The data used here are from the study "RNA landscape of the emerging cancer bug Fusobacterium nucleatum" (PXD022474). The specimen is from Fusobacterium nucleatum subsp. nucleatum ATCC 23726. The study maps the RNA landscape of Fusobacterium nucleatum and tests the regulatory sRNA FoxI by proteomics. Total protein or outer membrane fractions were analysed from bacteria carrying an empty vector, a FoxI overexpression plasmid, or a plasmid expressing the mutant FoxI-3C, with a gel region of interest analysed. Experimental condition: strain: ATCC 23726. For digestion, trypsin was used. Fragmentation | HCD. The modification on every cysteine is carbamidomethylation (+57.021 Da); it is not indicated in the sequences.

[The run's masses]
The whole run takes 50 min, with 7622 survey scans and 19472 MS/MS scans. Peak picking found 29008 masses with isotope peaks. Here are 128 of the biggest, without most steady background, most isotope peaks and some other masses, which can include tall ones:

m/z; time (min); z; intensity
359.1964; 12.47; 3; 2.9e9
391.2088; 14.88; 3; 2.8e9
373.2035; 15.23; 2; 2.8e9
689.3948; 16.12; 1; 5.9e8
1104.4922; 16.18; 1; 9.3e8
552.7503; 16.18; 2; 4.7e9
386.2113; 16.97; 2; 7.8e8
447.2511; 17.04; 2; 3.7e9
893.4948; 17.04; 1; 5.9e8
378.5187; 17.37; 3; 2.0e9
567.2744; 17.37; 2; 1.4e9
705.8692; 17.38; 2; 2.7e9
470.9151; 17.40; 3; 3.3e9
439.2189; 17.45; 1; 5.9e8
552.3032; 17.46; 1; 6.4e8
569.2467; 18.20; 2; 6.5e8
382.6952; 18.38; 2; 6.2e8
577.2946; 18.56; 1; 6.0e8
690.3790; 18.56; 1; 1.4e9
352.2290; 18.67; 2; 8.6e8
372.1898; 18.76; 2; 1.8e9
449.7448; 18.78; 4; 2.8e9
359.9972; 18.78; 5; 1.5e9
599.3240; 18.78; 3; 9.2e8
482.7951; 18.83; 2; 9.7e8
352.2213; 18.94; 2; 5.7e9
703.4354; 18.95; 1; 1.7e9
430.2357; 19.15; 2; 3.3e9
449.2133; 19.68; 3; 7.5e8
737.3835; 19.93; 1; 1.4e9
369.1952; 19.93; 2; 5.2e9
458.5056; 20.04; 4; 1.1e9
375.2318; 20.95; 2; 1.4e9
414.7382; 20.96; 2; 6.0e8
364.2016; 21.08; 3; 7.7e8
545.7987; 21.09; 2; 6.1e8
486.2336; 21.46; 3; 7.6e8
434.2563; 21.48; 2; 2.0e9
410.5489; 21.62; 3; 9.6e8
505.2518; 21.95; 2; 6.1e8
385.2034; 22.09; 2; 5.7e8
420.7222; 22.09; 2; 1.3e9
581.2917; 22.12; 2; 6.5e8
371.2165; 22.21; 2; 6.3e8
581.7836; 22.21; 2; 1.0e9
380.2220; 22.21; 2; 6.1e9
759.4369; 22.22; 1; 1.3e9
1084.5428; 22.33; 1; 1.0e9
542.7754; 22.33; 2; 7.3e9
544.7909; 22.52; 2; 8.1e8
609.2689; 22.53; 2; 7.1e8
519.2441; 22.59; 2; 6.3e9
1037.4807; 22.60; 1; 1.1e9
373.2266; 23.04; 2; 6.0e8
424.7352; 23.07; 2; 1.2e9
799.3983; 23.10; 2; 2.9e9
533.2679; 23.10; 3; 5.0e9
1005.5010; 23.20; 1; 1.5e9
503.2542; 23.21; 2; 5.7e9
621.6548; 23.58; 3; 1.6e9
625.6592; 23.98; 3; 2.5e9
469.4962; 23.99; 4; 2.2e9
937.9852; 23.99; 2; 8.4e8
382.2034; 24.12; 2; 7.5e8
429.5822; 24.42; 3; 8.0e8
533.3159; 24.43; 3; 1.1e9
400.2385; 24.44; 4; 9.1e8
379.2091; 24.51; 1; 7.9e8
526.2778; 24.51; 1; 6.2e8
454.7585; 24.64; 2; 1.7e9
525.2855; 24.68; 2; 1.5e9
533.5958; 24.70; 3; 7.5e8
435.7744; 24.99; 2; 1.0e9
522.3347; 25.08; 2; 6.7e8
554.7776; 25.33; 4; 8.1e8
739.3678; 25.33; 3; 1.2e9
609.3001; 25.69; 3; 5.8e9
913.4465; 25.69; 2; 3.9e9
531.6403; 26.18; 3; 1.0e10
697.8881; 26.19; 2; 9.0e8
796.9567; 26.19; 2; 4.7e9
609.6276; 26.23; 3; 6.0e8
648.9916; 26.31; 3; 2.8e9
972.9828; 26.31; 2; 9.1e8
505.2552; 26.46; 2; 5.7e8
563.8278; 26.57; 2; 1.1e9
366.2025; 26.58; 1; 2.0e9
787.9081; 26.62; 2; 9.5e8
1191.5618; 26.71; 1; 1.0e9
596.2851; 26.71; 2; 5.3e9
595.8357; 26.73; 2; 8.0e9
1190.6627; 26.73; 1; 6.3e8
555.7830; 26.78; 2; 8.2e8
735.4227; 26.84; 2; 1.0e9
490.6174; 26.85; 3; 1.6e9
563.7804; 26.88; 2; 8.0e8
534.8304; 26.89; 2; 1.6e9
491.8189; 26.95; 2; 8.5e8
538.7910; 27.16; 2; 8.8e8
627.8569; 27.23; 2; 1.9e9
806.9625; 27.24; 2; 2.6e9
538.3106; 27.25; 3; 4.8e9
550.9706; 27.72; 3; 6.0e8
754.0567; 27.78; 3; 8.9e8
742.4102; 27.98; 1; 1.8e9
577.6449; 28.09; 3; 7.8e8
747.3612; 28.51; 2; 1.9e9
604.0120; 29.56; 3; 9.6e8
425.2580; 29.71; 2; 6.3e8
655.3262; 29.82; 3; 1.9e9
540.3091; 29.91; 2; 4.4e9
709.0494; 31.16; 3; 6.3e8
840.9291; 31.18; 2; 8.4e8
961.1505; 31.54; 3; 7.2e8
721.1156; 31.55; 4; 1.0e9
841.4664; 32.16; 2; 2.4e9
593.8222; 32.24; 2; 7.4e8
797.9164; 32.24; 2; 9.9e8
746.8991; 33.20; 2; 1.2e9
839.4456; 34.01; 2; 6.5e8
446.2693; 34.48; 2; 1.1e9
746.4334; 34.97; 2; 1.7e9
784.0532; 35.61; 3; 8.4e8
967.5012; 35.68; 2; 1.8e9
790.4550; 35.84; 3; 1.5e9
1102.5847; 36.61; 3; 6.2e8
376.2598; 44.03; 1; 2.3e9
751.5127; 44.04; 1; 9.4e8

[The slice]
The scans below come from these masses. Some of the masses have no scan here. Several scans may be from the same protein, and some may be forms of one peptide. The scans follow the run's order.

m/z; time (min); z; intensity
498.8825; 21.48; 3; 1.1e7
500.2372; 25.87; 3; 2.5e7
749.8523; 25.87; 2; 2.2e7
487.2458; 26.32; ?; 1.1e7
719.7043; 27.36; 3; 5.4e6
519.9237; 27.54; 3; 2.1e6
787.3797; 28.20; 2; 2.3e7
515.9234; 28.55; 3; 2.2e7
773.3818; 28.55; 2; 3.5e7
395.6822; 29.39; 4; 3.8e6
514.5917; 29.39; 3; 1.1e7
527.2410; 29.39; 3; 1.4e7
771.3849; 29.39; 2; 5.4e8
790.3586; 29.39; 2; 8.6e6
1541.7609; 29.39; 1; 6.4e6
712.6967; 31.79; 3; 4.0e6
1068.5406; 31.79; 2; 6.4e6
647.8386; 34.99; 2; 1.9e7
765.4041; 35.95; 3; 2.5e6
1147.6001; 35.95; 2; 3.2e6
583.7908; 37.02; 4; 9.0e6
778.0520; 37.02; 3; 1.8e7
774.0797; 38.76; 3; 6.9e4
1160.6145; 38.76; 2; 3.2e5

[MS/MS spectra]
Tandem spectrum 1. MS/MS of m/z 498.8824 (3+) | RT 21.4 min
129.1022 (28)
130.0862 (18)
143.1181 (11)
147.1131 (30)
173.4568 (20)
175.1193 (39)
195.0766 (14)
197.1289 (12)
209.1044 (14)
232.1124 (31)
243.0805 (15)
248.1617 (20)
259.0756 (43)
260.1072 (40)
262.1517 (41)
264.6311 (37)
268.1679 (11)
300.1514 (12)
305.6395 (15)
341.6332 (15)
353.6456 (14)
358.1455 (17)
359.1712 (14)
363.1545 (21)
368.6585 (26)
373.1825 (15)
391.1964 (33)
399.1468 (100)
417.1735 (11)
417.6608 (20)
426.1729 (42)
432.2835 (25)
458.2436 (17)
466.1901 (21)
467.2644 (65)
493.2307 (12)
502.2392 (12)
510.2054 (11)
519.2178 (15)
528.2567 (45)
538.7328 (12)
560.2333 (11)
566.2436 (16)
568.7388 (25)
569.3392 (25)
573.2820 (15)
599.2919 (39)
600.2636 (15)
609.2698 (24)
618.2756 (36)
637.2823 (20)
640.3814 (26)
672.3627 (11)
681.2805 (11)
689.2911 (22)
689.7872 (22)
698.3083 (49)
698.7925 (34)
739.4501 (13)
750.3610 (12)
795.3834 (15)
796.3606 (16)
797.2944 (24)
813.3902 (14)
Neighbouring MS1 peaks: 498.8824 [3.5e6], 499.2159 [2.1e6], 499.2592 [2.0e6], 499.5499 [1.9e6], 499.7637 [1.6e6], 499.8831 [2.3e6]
Peptide matches:
1) VCVVADDVAHESR and a calcium ion in place of two protons (+37.947 Da), position not fixed by the fragments: 90%
Protein: 2-hydroxyglutaryl-CoA dehydratase D-component (hgdB, D5RC19)
Peak identities:
ion	m/z
y4	528.2567
y2	262.1517
b2	260.1072
y1	175.1193
y5	599.2919
y4++	264.6311
y11++	618.2756
y3	391.1964
a2	232.1124
y10++	568.7388
y11-H2O++	609.2698
b7	797.2944
y12-H2O++ M+1	689.7872
y12-H2O++	689.2911
b4	458.2436
y7-NH3	796.3606
y7-H2O	795.3834
y3-H2O	373.1825
y7	813.3902
b3	359.1712
y5++	300.1514
y10-NH3++	560.2333
y9-H2O++	510.2054

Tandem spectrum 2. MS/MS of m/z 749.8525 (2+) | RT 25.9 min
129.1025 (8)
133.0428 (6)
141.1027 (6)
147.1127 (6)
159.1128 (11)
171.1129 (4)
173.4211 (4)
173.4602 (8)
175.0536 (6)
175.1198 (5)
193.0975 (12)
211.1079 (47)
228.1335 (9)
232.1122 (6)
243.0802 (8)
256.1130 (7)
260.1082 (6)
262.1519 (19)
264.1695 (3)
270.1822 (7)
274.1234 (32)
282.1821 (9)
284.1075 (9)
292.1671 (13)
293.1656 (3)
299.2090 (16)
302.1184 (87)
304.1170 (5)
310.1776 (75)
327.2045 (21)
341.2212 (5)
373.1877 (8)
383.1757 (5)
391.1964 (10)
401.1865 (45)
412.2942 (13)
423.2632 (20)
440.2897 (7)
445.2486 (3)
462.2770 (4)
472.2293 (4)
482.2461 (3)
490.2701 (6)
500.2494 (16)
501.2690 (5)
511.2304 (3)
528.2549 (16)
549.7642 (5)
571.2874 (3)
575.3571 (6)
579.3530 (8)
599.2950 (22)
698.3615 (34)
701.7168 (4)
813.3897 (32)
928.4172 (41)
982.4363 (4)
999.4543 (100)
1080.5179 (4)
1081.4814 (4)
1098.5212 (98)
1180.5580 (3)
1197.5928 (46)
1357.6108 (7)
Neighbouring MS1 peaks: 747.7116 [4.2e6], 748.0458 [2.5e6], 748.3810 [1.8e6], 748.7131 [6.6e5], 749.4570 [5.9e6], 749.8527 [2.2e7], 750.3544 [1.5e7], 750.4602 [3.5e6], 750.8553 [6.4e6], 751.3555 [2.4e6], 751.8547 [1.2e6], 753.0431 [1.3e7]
Against scan 1, the neutral mass is about 4.07 Da heavier. Recurring here: that scan's y1, y2, y3, y4, y5 and y7.
Peptide matches:
1) (+42.01)-VCVVADDVAHESR: 85%
Protein: 2-hydroxyglutaryl-CoA dehydratase D-component (hgdB, D5RC19)
Peak identities:
ion	m/z
y9	999.4543
y10	1098.5212
b2	302.1184
y11	1197.5928
b3	401.1865
y8	928.4172
y6	698.3615
a2	274.1234
y7	813.3897
y5	599.2950
y2	262.1519
y4	528.2549
y3	391.1964
b2-H2O	284.1075
y3-H2O	373.1877
y12	1357.6108
int(VVA)	270.1822
C(cam) immonium	133.0428
int(CV-CO)	232.1122
int(CV)	260.1082
y1	175.1198
y10++	549.7642
b3-H2O	383.1757
y9-NH3	982.4363
y10-H2O	1080.5179
int(VA)	171.1129
y4-NH3	511.2304
y11-NH3	1180.5580
b4-H2O	482.2461

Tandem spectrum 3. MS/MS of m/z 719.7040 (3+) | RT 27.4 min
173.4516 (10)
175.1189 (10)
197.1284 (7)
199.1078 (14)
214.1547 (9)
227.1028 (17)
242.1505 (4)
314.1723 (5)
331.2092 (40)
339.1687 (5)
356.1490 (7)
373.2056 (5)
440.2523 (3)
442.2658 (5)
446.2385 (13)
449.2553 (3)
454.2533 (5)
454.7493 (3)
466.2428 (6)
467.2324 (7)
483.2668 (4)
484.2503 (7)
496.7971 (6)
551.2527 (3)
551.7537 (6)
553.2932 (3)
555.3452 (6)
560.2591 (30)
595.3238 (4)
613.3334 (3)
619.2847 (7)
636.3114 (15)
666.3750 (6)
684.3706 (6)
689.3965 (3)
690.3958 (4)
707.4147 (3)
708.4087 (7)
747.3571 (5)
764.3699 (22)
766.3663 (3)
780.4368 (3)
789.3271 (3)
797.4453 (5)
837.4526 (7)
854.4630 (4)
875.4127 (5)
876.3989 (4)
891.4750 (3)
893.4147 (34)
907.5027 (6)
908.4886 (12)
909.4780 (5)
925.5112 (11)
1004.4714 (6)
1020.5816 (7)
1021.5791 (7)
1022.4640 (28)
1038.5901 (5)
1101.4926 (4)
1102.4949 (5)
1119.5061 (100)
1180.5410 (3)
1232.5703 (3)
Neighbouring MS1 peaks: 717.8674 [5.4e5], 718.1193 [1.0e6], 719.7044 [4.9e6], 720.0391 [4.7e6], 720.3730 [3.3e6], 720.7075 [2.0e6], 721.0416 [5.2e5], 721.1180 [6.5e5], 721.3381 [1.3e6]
Peptide matches:
1) QLNQKLEALPEEQW(+3.99)DGVR: 90%
Protein: 2-hydroxyglutaryl-CoA dehydratase D-component (hgdB, D5RC19)
Peak identities:
ion	m/z
y9	1119.5061
y3	331.2092
y7	893.4147
y9++	560.2591
y8	1022.4640
y6	764.3699
int(PE)	227.1028
y5	636.3114
int(PE-CO)	199.1078
y4	446.2385
b8-NH3	908.4886
b8	925.5112
y1	175.1189
a2	214.1547
b6-NH3	708.4087
b4	484.2503
b9-NH3	1021.5791
b7-NH3	837.4526
b9-H2O	1020.5816
b4-NH3	467.2324
y5-NH3	619.2847
b8-H2O	907.5027
b4-H2O	466.2428
y9-NH3++	551.7537
b9	1038.5901
y9-NH3	1102.4949
b8-H2O++	454.2533
int(LEA)	314.1723
y7-H2O	875.4127
int(KLEA)	442.2658
b3-NH3	339.1687
b2	242.1505
y9-H2O	1101.4926
b5-NH3	595.3238
b7	854.4630
y7-NH3	876.3989
b8-NH3++	454.7493
y9-H2O++	551.2527
b6-H2O	707.4147

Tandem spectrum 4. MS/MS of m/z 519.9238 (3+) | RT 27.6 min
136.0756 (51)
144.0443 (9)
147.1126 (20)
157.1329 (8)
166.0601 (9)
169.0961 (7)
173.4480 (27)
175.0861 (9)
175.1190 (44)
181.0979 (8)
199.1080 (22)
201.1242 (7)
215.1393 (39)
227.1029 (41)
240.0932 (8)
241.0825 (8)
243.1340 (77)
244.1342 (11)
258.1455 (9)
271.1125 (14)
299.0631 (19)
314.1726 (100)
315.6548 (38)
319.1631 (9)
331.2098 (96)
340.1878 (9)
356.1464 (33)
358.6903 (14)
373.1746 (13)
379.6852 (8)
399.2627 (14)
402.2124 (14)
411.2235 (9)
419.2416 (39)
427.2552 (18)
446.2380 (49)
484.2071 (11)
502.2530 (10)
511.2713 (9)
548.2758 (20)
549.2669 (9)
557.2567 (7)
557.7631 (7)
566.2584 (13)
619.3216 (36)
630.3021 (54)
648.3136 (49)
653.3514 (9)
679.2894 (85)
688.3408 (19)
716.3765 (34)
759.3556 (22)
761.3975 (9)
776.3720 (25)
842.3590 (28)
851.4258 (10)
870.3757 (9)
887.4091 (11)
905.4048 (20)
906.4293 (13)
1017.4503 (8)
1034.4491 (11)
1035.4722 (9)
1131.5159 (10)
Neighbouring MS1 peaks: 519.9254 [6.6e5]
Against scan 3, the neutral mass is about 599.34 Da lighter. The peaks in common include that scan's y1, y3 and y4.
Peptide matches:
1) LEALPEEQW(+15.99)DGVR: 90%
Protein: 2-hydroxyglutaryl-CoA dehydratase D-component (hgdB, D5RC19)
Peak identities:
ion	m/z
b3	314.1726
y3	331.2098
b2	243.1340
y5-H2O	630.3021
y4	446.2380
y5	648.3136
y1	175.1190
int(PE)	227.1029
a2	215.1393
y5-H2O++	315.6548
int(PEE)	356.1464
y6	776.3720
int(PE-CO)	199.1080
y6-NH3	759.3556
y7	905.4048
b4	427.2552
a4	399.2627
y9++	566.2584
y8	1034.4491
int(PEEQ)	484.2071
y7-H2O	887.4091
y9	1131.5159
int(LPE)	340.1878
b6	653.3514
int(EALP)	411.2235
y6-H2O++	379.6852
y9-H2O++ M+1	557.7631
y9-H2O++	557.2567

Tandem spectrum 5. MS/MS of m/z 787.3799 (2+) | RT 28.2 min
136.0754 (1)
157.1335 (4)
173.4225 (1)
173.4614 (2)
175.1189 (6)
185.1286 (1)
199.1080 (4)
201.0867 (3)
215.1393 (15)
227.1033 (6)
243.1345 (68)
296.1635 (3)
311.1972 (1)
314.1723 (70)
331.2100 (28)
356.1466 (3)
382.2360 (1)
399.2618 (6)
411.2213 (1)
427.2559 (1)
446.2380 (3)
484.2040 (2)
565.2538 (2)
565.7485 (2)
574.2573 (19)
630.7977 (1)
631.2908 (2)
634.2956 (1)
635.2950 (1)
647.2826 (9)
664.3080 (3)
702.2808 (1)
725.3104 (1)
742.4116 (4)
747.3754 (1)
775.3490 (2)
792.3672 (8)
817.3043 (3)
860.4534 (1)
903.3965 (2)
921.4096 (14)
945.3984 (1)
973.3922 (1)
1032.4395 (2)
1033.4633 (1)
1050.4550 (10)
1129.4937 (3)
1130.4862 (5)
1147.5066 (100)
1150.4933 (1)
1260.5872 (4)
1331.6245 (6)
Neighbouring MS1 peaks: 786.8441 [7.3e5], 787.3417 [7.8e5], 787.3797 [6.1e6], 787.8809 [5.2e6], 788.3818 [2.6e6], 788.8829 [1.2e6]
Against scan 4, this peptide measures about 16.00 Da heavier. Shared peaks include scan 4's b2, b3, b4, y1, y3 and y4. Moved by the same mass: scan 4's y5 to 664.3080, y6 to 792.3672, y7 to 921.4096, y8 to 1050.4550, y9 to 1147.5066.
Peptide matches:
1) LEALPEEQW(+31.99)DGVR: 90%
Protein: 2-hydroxyglutaryl-CoA dehydratase D-component (hgdB, D5RC19)
Peak identities:
ion	m/z
y9	1147.5066
b3	314.1723
b2	243.1345
y3	331.2100
y9++	574.2573
a2	215.1393
y7	921.4096
y8	1050.4550
y5-NH3	647.2826
y6	792.3672
y1	175.1189
int(PE)	227.1033
a4	399.2618
y11	1331.6245
y9-NH3	1130.4862
y10	1260.5872
int(PE-CO)	199.1080
int(AL-CO)	157.1335
b3-H2O	296.1635
int(PEE)	356.1466
y5	664.3080
int(EA)	201.0867
y9-H2O	1129.4937
int(PEEQW(+31.99)D)	817.3043
y4	446.2380
y9-NH3++	565.7485
int(PEEQ)	484.2040
y9-H2O++	565.2538
y7-H2O	903.3965
y8-H2O	1032.4395
int(AL)	185.1286
y10++	630.7977
b4	427.2559
int(PEEQW(+31.99))	702.2808

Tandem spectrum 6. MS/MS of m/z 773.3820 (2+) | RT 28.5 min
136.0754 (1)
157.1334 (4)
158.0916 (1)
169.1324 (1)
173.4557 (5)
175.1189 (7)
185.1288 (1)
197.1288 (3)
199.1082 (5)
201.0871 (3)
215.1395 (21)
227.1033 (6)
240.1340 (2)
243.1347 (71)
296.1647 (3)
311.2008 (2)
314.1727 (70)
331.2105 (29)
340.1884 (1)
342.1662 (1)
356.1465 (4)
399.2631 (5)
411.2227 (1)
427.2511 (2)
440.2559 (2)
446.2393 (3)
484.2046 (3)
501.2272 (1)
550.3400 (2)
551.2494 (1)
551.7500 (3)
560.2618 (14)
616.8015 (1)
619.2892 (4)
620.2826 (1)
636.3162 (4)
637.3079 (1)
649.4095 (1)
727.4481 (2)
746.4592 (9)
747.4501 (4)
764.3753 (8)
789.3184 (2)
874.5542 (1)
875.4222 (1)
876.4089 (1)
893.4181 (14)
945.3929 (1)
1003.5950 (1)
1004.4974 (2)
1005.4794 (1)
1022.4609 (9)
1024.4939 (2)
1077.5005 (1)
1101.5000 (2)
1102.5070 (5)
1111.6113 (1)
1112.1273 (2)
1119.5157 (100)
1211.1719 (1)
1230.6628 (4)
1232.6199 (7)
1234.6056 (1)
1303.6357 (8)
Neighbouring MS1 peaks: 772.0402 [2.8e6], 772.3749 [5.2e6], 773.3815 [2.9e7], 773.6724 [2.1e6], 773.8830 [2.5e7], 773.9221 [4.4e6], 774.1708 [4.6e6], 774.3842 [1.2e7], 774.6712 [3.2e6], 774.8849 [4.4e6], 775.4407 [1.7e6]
Compared with scan 3, this peptide measures about 611.34 Da lighter. Recurring here: that scan's y3, y4, y5, y6, y7, y8, y9 and y9++. Moved by the same mass: that scan's b8 to 314.1727 (b3 here).
Peptide matches:
1) LEALPEEQW(+3.99)DGVR: 90%
Protein: 2-hydroxyglutaryl-CoA dehydratase D-component (hgdB, D5RC19)
Peak identities:
ion	m/z
y9	1119.5157
b2	243.1347
b3	314.1727
y3	331.2105
a2	215.1395
y9++	560.2618
y7	893.4181
y8	1022.4609
y6	764.3753
y11	1303.6357
y1	175.1189
int(PE)	227.1033
int(PE-CO)	199.1082
y5	636.3162
y5-NH3	619.2892
int(AL-CO)	157.1334
int(PEE)	356.1465
b3-H2O	296.1647
y4	446.2393
int(EA)	201.0871
int(PEEQ)	484.2046
y9-NH3++	551.7500
y9-H2O	1101.5000
y10++	616.8015
int(AL)	185.1288
int(LPE)	340.1884
y9-H2O++	551.2494
y1-NH3	158.0916

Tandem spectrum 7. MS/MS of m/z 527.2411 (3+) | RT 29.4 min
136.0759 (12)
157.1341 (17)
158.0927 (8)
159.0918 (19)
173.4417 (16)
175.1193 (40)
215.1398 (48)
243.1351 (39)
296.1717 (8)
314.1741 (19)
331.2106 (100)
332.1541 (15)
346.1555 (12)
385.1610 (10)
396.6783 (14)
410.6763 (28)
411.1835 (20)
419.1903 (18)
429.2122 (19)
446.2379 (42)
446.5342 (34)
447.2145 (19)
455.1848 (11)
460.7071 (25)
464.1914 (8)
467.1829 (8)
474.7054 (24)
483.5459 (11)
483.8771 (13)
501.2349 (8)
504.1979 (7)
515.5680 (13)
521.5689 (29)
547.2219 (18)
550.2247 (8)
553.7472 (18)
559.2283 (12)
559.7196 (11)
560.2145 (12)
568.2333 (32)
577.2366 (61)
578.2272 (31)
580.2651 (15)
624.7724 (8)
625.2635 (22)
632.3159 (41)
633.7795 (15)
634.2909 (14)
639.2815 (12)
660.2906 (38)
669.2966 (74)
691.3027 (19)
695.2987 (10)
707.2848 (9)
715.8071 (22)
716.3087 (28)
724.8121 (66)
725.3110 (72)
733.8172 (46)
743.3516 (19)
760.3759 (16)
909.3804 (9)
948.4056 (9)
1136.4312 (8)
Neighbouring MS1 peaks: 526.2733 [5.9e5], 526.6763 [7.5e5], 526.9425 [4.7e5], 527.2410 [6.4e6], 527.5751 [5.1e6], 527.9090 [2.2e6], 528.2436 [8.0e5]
Relative to scan 5, the neutral mass is about 5.96 Da heavier. Shared peaks include scan 5's b2, b3, y1, y3 and y4. Moved by the same mass, divided by the ion's charge: that scan's y9++ to 577.2366, y10++ to 633.7795.
Peptide matches:
1) LEALPEEQWDGVR plus a calcium ion in place of two protons (+37.947 Da), site not determined: 90%
Protein: 2-hydroxyglutaryl-CoA dehydratase D-component (hgdB, D5RC19)
Peak identities:
ion	m/z
y3	331.2106
y11++	669.2966
y12-NH3++	725.3110
y12-H2O++	724.8121
y9++	577.2366
a2	215.1398
y12++	733.8172
y4	446.2379
y5	632.3159
y1	175.1193
b2	243.1351
y11-H2O++	660.2906
y11+++	446.5342
y9-H2O++	568.2333
parent-NH3+++	521.5689
y10-NH3++	625.2635
W immonium	159.0918
b3	314.1741
y6-NH3	743.3516
b6	691.3027
y4-NH3	429.2122
y6	760.3759
y10++	633.7795
b8	948.4056
y9-NH3	1136.4312
y1-NH3	158.0927
y10-H2O++	624.7724

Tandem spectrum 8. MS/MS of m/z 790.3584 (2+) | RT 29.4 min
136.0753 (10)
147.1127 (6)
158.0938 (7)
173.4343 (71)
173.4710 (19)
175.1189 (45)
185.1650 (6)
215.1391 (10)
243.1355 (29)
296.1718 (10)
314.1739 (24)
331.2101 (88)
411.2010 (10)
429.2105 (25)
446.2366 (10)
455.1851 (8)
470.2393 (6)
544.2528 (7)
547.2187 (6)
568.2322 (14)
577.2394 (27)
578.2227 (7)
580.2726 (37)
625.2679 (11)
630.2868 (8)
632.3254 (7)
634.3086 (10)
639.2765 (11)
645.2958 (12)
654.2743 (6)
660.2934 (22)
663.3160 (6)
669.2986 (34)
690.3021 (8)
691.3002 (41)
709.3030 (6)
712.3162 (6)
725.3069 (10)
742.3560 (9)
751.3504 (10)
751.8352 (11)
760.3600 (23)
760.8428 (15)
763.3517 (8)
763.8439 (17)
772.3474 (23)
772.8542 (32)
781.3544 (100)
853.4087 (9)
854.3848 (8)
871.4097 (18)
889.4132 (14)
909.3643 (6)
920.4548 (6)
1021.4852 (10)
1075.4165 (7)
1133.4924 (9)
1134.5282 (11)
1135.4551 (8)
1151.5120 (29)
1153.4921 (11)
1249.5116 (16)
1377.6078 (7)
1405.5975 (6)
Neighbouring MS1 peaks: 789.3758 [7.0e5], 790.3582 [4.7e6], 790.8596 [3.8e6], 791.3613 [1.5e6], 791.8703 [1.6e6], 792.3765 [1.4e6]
The same neutral mass as scan 7, at another charge and at about the same time. The peaks in common include that scan's b6, y1, y3, y4, y5, y6, y9++ and y11++.
Peptide matches:
1) LEALPEEQWDGVR plus a calcium ion in place of two protons (+37.947 Da), site not determined: 90%
Protein: 2-hydroxyglutaryl-CoA dehydratase D-component (hgdB, D5RC19)
Peak identities:
ion	m/z
parent-H2O++	781.3544
y3	331.2101
y1	175.1189
b6	691.3002
y11++	669.2986
b2	243.1355
y9++	577.2394
y4-NH3	429.2105
b3	314.1739
y6	760.3600
y11-H2O++	660.2934
y7-H2O	871.4097
b10	1249.5116
y7	889.4132
y9-H2O++	568.2322
y10-NH3++	625.2679
y12-NH3++	725.3069
a2	215.1391
y4	446.2366
y6-H2O	742.3560
y9-H2O	1135.4551
y1-NH3	158.0938
a12	1377.6078
y5	632.3254
b12	1405.5975

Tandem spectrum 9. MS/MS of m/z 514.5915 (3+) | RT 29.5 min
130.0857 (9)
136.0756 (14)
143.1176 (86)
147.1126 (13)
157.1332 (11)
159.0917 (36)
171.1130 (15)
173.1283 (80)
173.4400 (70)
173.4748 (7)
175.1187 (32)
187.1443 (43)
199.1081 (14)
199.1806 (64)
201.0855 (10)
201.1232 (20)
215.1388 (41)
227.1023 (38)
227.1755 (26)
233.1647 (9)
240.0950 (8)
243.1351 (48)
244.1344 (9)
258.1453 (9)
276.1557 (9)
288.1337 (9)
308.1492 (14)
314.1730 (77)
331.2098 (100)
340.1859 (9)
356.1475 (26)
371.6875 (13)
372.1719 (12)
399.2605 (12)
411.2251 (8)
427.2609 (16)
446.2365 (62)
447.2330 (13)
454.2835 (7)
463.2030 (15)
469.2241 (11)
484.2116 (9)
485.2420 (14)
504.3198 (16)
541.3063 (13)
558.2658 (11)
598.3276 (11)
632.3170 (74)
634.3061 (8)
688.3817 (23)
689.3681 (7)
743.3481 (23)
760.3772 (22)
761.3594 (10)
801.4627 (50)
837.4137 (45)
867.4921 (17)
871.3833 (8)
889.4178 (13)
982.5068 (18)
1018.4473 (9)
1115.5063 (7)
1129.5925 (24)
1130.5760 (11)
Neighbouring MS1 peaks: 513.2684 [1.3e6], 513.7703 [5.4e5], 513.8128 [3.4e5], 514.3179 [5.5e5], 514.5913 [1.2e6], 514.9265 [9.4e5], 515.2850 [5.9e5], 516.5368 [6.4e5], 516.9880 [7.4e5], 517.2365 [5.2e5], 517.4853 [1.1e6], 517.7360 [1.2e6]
Compared with scan 6, the neutral mass is about 4.00 Da lighter. Recurring here: that scan's b2, b3, y1, y3 and y4. Moved by the same mass: that scan's y5 to 632.3170, y6 to 760.3772, y7 to 889.4178, y8 to 1018.4473, y9 to 1115.5063.
Peptide matches:
1) LEALPEEQWDGVR: 99%
Protein: 2-hydroxyglutaryl-CoA dehydratase D-component (hgdB, D5RC19)
Peak identities:
ion	m/z
y3	331.2098
b3	314.1730
y5	632.3170
y4	446.2365
b2	243.1351
a2	215.1388
W immonium	159.0917
y1	175.1187
int(PEE)	356.1475
y6-NH3	743.3481
y6	760.3772
b4	427.2609
y5-NH3++	308.1492
y7	889.4178
y6-H2O++	371.6875
y6-NH3++	372.1719
a4	399.2605
y9++	558.2658
int(LPE)	340.1859
y8	1018.4473
int(EALP)	411.2251
y9	1115.5063

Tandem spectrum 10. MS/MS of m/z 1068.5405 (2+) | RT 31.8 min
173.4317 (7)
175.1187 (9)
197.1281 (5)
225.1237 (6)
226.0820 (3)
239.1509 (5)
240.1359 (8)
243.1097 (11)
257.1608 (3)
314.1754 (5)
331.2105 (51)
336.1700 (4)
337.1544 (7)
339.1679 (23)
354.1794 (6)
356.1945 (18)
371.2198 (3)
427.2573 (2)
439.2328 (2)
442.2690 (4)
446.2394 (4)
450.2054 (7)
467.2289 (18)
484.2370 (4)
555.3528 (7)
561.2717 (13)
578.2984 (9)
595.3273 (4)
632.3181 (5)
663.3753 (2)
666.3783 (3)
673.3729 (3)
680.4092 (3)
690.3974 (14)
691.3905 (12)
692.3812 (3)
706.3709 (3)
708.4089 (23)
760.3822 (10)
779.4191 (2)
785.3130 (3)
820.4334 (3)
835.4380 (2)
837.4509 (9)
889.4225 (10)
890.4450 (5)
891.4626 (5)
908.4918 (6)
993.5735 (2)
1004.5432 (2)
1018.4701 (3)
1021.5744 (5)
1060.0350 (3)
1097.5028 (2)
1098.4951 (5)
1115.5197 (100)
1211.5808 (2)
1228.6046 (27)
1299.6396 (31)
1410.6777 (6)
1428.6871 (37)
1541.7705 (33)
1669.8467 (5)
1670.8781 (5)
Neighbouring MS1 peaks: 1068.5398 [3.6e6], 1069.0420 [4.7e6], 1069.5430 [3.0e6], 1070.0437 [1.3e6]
Against scan 3, this peptide measures about 21.02 Da lighter. The peaks in common include scan 3's y1, y3 and y4.
Peptide matches:
1) (-17.03)-QLNQKLEALPEEQWDGVR: 99%
Protein: 2-hydroxyglutaryl-CoA dehydratase D-component (hgdB, D5RC19)
Peak identities:
ion	m/z
y9	1115.5197
y3	331.2105
y12	1428.6871
y13	1541.7705
y11	1299.6396
y10	1228.6046
b6	708.4089
b3	339.1679
int(LNQ)	356.1945
b4	467.2289
b6-H2O	690.3974
b6-NH3	691.3905
int(NQ)	243.1097
y7	889.4225
y6	760.3822
b7	837.4509
b5-NH3	578.2984
y1	175.1187
b4-NH3	450.2054
y12-H2O	1410.6777
b2	225.1237
b8	908.4918
y5	632.3181
y14	1669.8467
y9-NH3	1098.4951
b9	1021.5744
b8-NH3	891.4626
a2	197.1281
int(LEA)	314.1754
b5	595.3273
int(KLEA)	442.2690
y4	446.2394
a6	680.4092
y2-NH3	257.1608
y8	1018.4701
parent-NH3++	1060.0350
b7-NH3	820.4334
int(PEEQWD)	785.3130
b9-NH3	1004.5432
y14++	835.4380
y9-H2O	1097.5028
a4	439.2328
a9	993.5735
int(LEAL)	427.2573
y10-NH3	1211.5808

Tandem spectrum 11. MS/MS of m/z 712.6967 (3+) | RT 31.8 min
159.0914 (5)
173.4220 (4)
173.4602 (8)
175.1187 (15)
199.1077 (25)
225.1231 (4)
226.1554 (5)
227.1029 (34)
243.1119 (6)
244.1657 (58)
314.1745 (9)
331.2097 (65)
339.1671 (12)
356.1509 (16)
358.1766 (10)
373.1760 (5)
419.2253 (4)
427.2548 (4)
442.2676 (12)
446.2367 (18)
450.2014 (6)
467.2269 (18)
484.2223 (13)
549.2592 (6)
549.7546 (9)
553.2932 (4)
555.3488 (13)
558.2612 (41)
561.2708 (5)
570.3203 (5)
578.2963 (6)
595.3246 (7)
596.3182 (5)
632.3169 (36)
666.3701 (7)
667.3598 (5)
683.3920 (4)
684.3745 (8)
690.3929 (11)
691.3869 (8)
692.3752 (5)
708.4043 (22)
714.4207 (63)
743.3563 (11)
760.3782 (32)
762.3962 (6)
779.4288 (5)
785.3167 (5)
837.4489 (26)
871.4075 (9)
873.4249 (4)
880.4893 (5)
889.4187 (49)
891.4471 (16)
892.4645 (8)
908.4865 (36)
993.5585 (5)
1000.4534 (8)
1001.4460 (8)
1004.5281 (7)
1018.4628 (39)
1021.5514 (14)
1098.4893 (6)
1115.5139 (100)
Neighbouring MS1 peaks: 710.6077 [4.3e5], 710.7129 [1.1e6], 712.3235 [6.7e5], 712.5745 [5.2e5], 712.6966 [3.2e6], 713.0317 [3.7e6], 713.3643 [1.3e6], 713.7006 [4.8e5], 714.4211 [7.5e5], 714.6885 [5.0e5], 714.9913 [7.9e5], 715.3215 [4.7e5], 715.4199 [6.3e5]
The same neutral mass as scan 10, in a different charge state and at about the same time. The peaks in common include that scan's y1, y3, y4, y5, y6, y7, y8 and y9.
Peptide matches:
1) (-17.03)-QLNQKLEALPEEQWDGVR: 99%
Protein: 2-hydroxyglutaryl-CoA dehydratase D-component (hgdB, D5RC19)
Peak identities:
ion	m/z
y9	1115.5139
y3	331.2097
y7	889.4187
y9++	558.2612
y8	1018.4628
y5	632.3169
b8	908.4865
int(PE)	227.1029
y6	760.3782
b7	837.4489
int(PE-CO)	199.1077
b6	708.4043
b4	467.2269
y4	446.2367
y1	175.1187
int(KLEA)	442.2676
b3	339.1671
b6-H2O	690.3929
y6-NH3	743.3563
int(LEA)	314.1745
y7-H2O	871.4075
y8-H2O	1000.4534
b5	595.3246
y9-H2O++	549.2592
y9-NH3	1098.4893
int(NQ)	243.1119
b4-NH3	450.2014
b5-NH3	578.2963
a8	880.4893
W immonium	159.0914
int(PEEQWD)	785.3167
b2	225.1231
int(LEAL)	427.2548
b7++	419.2253

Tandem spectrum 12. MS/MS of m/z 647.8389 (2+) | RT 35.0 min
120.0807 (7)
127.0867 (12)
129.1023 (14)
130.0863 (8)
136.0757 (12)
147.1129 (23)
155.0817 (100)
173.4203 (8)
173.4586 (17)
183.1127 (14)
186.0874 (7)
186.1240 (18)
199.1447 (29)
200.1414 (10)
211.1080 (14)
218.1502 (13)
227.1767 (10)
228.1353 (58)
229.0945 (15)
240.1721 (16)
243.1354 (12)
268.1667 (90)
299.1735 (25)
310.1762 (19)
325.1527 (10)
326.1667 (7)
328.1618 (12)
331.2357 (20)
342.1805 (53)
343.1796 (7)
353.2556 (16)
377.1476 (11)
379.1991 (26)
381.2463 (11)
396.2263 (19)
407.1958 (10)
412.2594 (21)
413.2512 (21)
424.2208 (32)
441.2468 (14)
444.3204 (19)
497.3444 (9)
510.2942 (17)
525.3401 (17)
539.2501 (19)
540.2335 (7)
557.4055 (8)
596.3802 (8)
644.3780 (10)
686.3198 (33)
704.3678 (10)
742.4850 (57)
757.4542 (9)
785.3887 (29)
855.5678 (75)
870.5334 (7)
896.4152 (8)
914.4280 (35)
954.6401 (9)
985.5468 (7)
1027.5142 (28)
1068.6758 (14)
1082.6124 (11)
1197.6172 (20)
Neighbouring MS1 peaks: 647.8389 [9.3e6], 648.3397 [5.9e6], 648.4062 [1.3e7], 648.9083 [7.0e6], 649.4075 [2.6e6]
Peptide matches:
1) PGLLEVFDNYK: 99%
Protein: 2-hydroxyglutaryl-CoA dehydratase D-component (hgdB, D5RC19)
Peak identities:
ion	m/z
b2	155.0817
b3	268.1667
y7	914.4280
y5	686.3198
y3	424.2208
y6	785.3887
y8	1027.5142
y1	147.1129
y10	1197.6172
y4	539.2501
y2	310.1762
b5	510.2942
a4	353.2556
a3	240.1721
y1-H2O	129.1023
Y immonium	136.0757
a2	127.0867
int(LE)	243.1354
b4	381.2463
int(FDN)	377.1476
y3-NH3	407.1958
int(LL)	227.1767
y1-NH3	130.0863
y7-H2O	896.4152
F immonium	120.0807

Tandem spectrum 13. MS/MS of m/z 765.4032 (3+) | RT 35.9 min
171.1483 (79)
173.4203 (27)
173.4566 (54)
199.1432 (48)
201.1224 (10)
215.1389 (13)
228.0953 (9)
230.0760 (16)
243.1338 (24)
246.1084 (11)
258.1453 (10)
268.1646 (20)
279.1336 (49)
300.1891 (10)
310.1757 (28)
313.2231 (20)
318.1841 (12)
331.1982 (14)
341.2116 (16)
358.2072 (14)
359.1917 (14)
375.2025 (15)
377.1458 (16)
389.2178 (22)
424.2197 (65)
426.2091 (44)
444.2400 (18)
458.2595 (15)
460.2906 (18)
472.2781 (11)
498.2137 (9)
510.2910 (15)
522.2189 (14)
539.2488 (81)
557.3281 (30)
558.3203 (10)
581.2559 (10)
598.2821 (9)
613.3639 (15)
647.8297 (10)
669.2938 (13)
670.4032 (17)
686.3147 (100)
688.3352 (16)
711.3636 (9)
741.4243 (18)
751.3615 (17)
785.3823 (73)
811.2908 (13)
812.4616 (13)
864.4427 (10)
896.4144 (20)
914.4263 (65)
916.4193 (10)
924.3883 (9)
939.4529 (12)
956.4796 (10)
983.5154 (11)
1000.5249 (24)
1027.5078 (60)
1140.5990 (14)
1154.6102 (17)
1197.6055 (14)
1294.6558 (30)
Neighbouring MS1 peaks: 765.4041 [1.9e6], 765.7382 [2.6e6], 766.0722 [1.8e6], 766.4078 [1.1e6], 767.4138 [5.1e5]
Against scan 12, the neutral mass is about 999.52 Da heavier. Shared peaks include that scan's y2, y3, y4, y5, y6, y7, y8 and y10. Moved by the same mass: scan 12's b2 to 1154.6102 (b12 here).
Peptide matches:
1) VVTSGIITDNPGLLEVFDNYK: 99%
Protein: 2-hydroxyglutaryl-CoA dehydratase D-component (hgdB, D5RC19)
Peak identities:
ion	m/z
y5	686.3147
y4	539.2488
a2	171.1483
y6	785.3823
y3	424.2197
y7	914.4263
y8	1027.5078
b2	199.1432
y11	1294.6558
b6	557.3281
y2	310.1757
b10	1000.5249
int(LE)	243.1338
y7-H2O	896.4144
int(PGL)	268.1646
b5	444.2400
b7	670.4032
b12	1154.6102
int(FDN)	377.1458
int(DN)	230.0760
int(PGLLE)	510.2910
y10	1197.6055
int(TSGI)	359.1917
y9	1140.5990
y4-NH3	522.2189
int(IT)	215.1389
y5-NH3	669.2938
int(TSG)	246.1084
b10-NH3	983.5154
y11++	647.8297
b3	300.1891
int(SGI)	258.1453
int(VT)	201.1224
int(TSG-H2O)	228.0953

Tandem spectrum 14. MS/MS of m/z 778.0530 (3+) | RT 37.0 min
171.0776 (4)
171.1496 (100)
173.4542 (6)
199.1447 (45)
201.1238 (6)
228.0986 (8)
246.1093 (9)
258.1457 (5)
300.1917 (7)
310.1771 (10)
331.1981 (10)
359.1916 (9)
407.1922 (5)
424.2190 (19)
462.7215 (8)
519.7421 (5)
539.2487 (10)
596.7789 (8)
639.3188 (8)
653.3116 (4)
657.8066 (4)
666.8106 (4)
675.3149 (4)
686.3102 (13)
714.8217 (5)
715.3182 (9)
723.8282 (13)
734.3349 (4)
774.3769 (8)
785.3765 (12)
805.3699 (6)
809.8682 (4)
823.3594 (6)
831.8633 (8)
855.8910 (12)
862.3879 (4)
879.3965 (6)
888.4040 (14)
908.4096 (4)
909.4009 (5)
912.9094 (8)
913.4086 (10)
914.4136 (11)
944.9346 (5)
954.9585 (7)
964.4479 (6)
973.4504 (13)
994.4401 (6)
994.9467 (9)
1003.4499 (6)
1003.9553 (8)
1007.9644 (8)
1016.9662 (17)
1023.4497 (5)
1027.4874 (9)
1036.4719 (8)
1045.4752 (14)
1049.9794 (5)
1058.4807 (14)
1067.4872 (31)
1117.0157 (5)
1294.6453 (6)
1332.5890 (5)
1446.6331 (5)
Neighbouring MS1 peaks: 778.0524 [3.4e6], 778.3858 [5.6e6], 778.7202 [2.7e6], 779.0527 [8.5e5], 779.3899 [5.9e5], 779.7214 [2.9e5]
Peptide matches: unknown

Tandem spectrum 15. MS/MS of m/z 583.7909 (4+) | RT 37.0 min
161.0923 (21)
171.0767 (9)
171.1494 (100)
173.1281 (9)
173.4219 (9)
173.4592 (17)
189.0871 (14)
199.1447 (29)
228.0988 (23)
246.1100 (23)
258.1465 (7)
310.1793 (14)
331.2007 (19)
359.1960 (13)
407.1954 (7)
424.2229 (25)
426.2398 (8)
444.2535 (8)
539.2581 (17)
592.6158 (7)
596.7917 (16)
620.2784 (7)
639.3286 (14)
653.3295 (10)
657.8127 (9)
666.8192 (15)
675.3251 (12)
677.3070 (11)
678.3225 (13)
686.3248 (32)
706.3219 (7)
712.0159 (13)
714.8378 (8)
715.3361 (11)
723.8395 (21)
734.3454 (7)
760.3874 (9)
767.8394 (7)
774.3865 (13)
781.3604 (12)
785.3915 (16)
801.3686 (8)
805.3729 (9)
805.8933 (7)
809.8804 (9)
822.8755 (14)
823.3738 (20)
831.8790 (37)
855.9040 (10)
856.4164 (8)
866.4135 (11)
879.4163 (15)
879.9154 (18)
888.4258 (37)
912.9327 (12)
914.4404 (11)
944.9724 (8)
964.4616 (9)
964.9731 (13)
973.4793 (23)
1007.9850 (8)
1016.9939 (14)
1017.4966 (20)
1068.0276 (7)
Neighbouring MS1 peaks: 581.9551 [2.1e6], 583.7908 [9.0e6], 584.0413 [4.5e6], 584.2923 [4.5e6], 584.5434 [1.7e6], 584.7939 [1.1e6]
Peptide matches: no reliable match

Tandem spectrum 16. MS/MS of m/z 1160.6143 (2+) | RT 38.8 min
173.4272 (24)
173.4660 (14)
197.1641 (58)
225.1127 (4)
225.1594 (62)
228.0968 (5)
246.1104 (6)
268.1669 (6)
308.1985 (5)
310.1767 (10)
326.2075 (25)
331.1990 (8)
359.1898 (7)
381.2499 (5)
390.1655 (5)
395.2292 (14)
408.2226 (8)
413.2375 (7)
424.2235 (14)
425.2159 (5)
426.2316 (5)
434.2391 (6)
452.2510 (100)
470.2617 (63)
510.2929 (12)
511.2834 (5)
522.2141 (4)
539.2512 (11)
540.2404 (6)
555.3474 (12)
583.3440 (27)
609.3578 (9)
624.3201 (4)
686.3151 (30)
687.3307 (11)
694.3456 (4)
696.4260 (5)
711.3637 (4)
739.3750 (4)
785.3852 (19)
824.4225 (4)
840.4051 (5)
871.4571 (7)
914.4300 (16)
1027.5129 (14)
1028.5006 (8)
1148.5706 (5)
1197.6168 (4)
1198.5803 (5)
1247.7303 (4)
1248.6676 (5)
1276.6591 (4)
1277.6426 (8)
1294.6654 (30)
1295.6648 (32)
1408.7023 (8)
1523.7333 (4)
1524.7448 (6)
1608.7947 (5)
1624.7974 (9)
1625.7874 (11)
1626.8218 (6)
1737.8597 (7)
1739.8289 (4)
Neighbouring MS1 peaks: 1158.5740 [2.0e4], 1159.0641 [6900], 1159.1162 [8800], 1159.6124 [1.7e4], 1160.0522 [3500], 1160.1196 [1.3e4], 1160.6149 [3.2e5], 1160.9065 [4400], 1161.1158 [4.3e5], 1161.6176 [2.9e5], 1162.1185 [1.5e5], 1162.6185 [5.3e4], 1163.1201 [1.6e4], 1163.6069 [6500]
Relative to scan 13, this peptide measures about 26.03 Da heavier. The peaks in common include that scan's y3, y4, y5, y6, y7, y8, y10 and y11. Moved by the same mass: that scan's b3 to 326.2075, b5 to 470.2617, b6 to 583.3440, b7 to 696.4260.
Peptide matches:
1) (+26.02)-VVTSGIITDNPGLLEVFDNYK: 90%
Protein: 2-hydroxyglutaryl-CoA dehydratase D-component (hgdB, D5RC19)
Peak identities:
ion	m/z
b5-H2O	452.2510
b5	470.2617
b2	225.1594
a2	197.1641
y11 M+1	1295.6648
y11	1294.6654
y5	686.3151
b6	583.3440
b3	326.2075
y6	785.3852
y7	914.4300
y3	424.2235
b4-H2O	395.2292
y8	1027.5129
a6	555.3474
int(PGLLE)	510.2929
y4	539.2512
y14 M+1	1625.7874
y2	310.1767
int(PGLLEV)	609.3578
y14	1624.7974
y12	1408.7023
y11-NH3	1277.6426
int(TSGI)	359.1898
b4	413.2375
y15	1737.8597
int(PGL)	268.1669
y13 M+1	1524.7448
int(TSG)	246.1104
b3-H2O	308.1985
int(PGLL)	381.2499
b7	696.4260
int(TSG-H2O)	228.0968
y10	1197.6168
b13-NH3	1276.6591
y4-NH3	522.2141
y13	1523.7333

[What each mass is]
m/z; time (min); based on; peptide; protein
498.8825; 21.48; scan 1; VCVVADDVAHESR with a calcium ion in place of two protons (+37.947 Da) (unlocalised); hgdB
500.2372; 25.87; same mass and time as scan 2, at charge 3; (+42.01)-VCVVADDVAHESR; hgdB
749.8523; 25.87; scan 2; (+42.01)-VCVVADDVAHESR; hgdB
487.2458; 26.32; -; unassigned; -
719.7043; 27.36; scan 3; QLNQKLEALPEEQW(+3.99)DGVR; hgdB
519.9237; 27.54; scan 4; LEALPEEQW(+15.99)DGVR; hgdB
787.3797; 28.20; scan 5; LEALPEEQW(+31.99)DGVR; hgdB
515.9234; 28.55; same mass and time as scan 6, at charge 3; LEALPEEQW(+3.99)DGVR; hgdB
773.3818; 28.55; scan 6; LEALPEEQW(+3.99)DGVR; hgdB
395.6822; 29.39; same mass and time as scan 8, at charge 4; LEALPEEQWDGVR, carrying a calcium ion in place of two protons (+37.947 Da) at an undetermined site; hgdB
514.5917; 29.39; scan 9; LEALPEEQWDGVR; hgdB
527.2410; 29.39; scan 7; LEALPEEQWDGVR, carrying a calcium ion in place of two protons (+37.947 Da) at an undetermined site; hgdB
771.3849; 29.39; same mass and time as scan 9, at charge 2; LEALPEEQWDGVR; hgdB
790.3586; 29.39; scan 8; LEALPEEQWDGVR + a calcium ion in place of two protons (+37.947 Da) (site open); hgdB
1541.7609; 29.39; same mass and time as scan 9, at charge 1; LEALPEEQWDGVR; hgdB
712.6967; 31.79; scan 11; (-17.03)-QLNQKLEALPEEQWDGVR; hgdB
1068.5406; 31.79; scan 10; (-17.03)-QLNQKLEALPEEQWDGVR; hgdB
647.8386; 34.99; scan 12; PGLLEVFDNYK; hgdB
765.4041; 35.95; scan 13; VVTSGIITDNPGLLEVFDNYK; hgdB
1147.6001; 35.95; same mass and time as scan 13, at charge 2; VVTSGIITDNPGLLEVFDNYK; hgdB
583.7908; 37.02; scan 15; unassigned; -
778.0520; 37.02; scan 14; unassigned; -
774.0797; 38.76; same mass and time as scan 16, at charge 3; (+26.02)-VVTSGIITDNPGLLEVFDNYK; hgdB
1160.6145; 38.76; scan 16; (+26.02)-VVTSGIITDNPGLLEVFDNYK; hgdB

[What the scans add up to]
- Scans 1, 2, 3, 4, 5, 6, 7, 8, 9, 10, 11, 12, 13 and 16: 5 peptides of 2-hydroxyglutaryl-CoA dehydratase D-component (hgdB, D5RC19). These scans cover residues 217-268 of its 382 residues.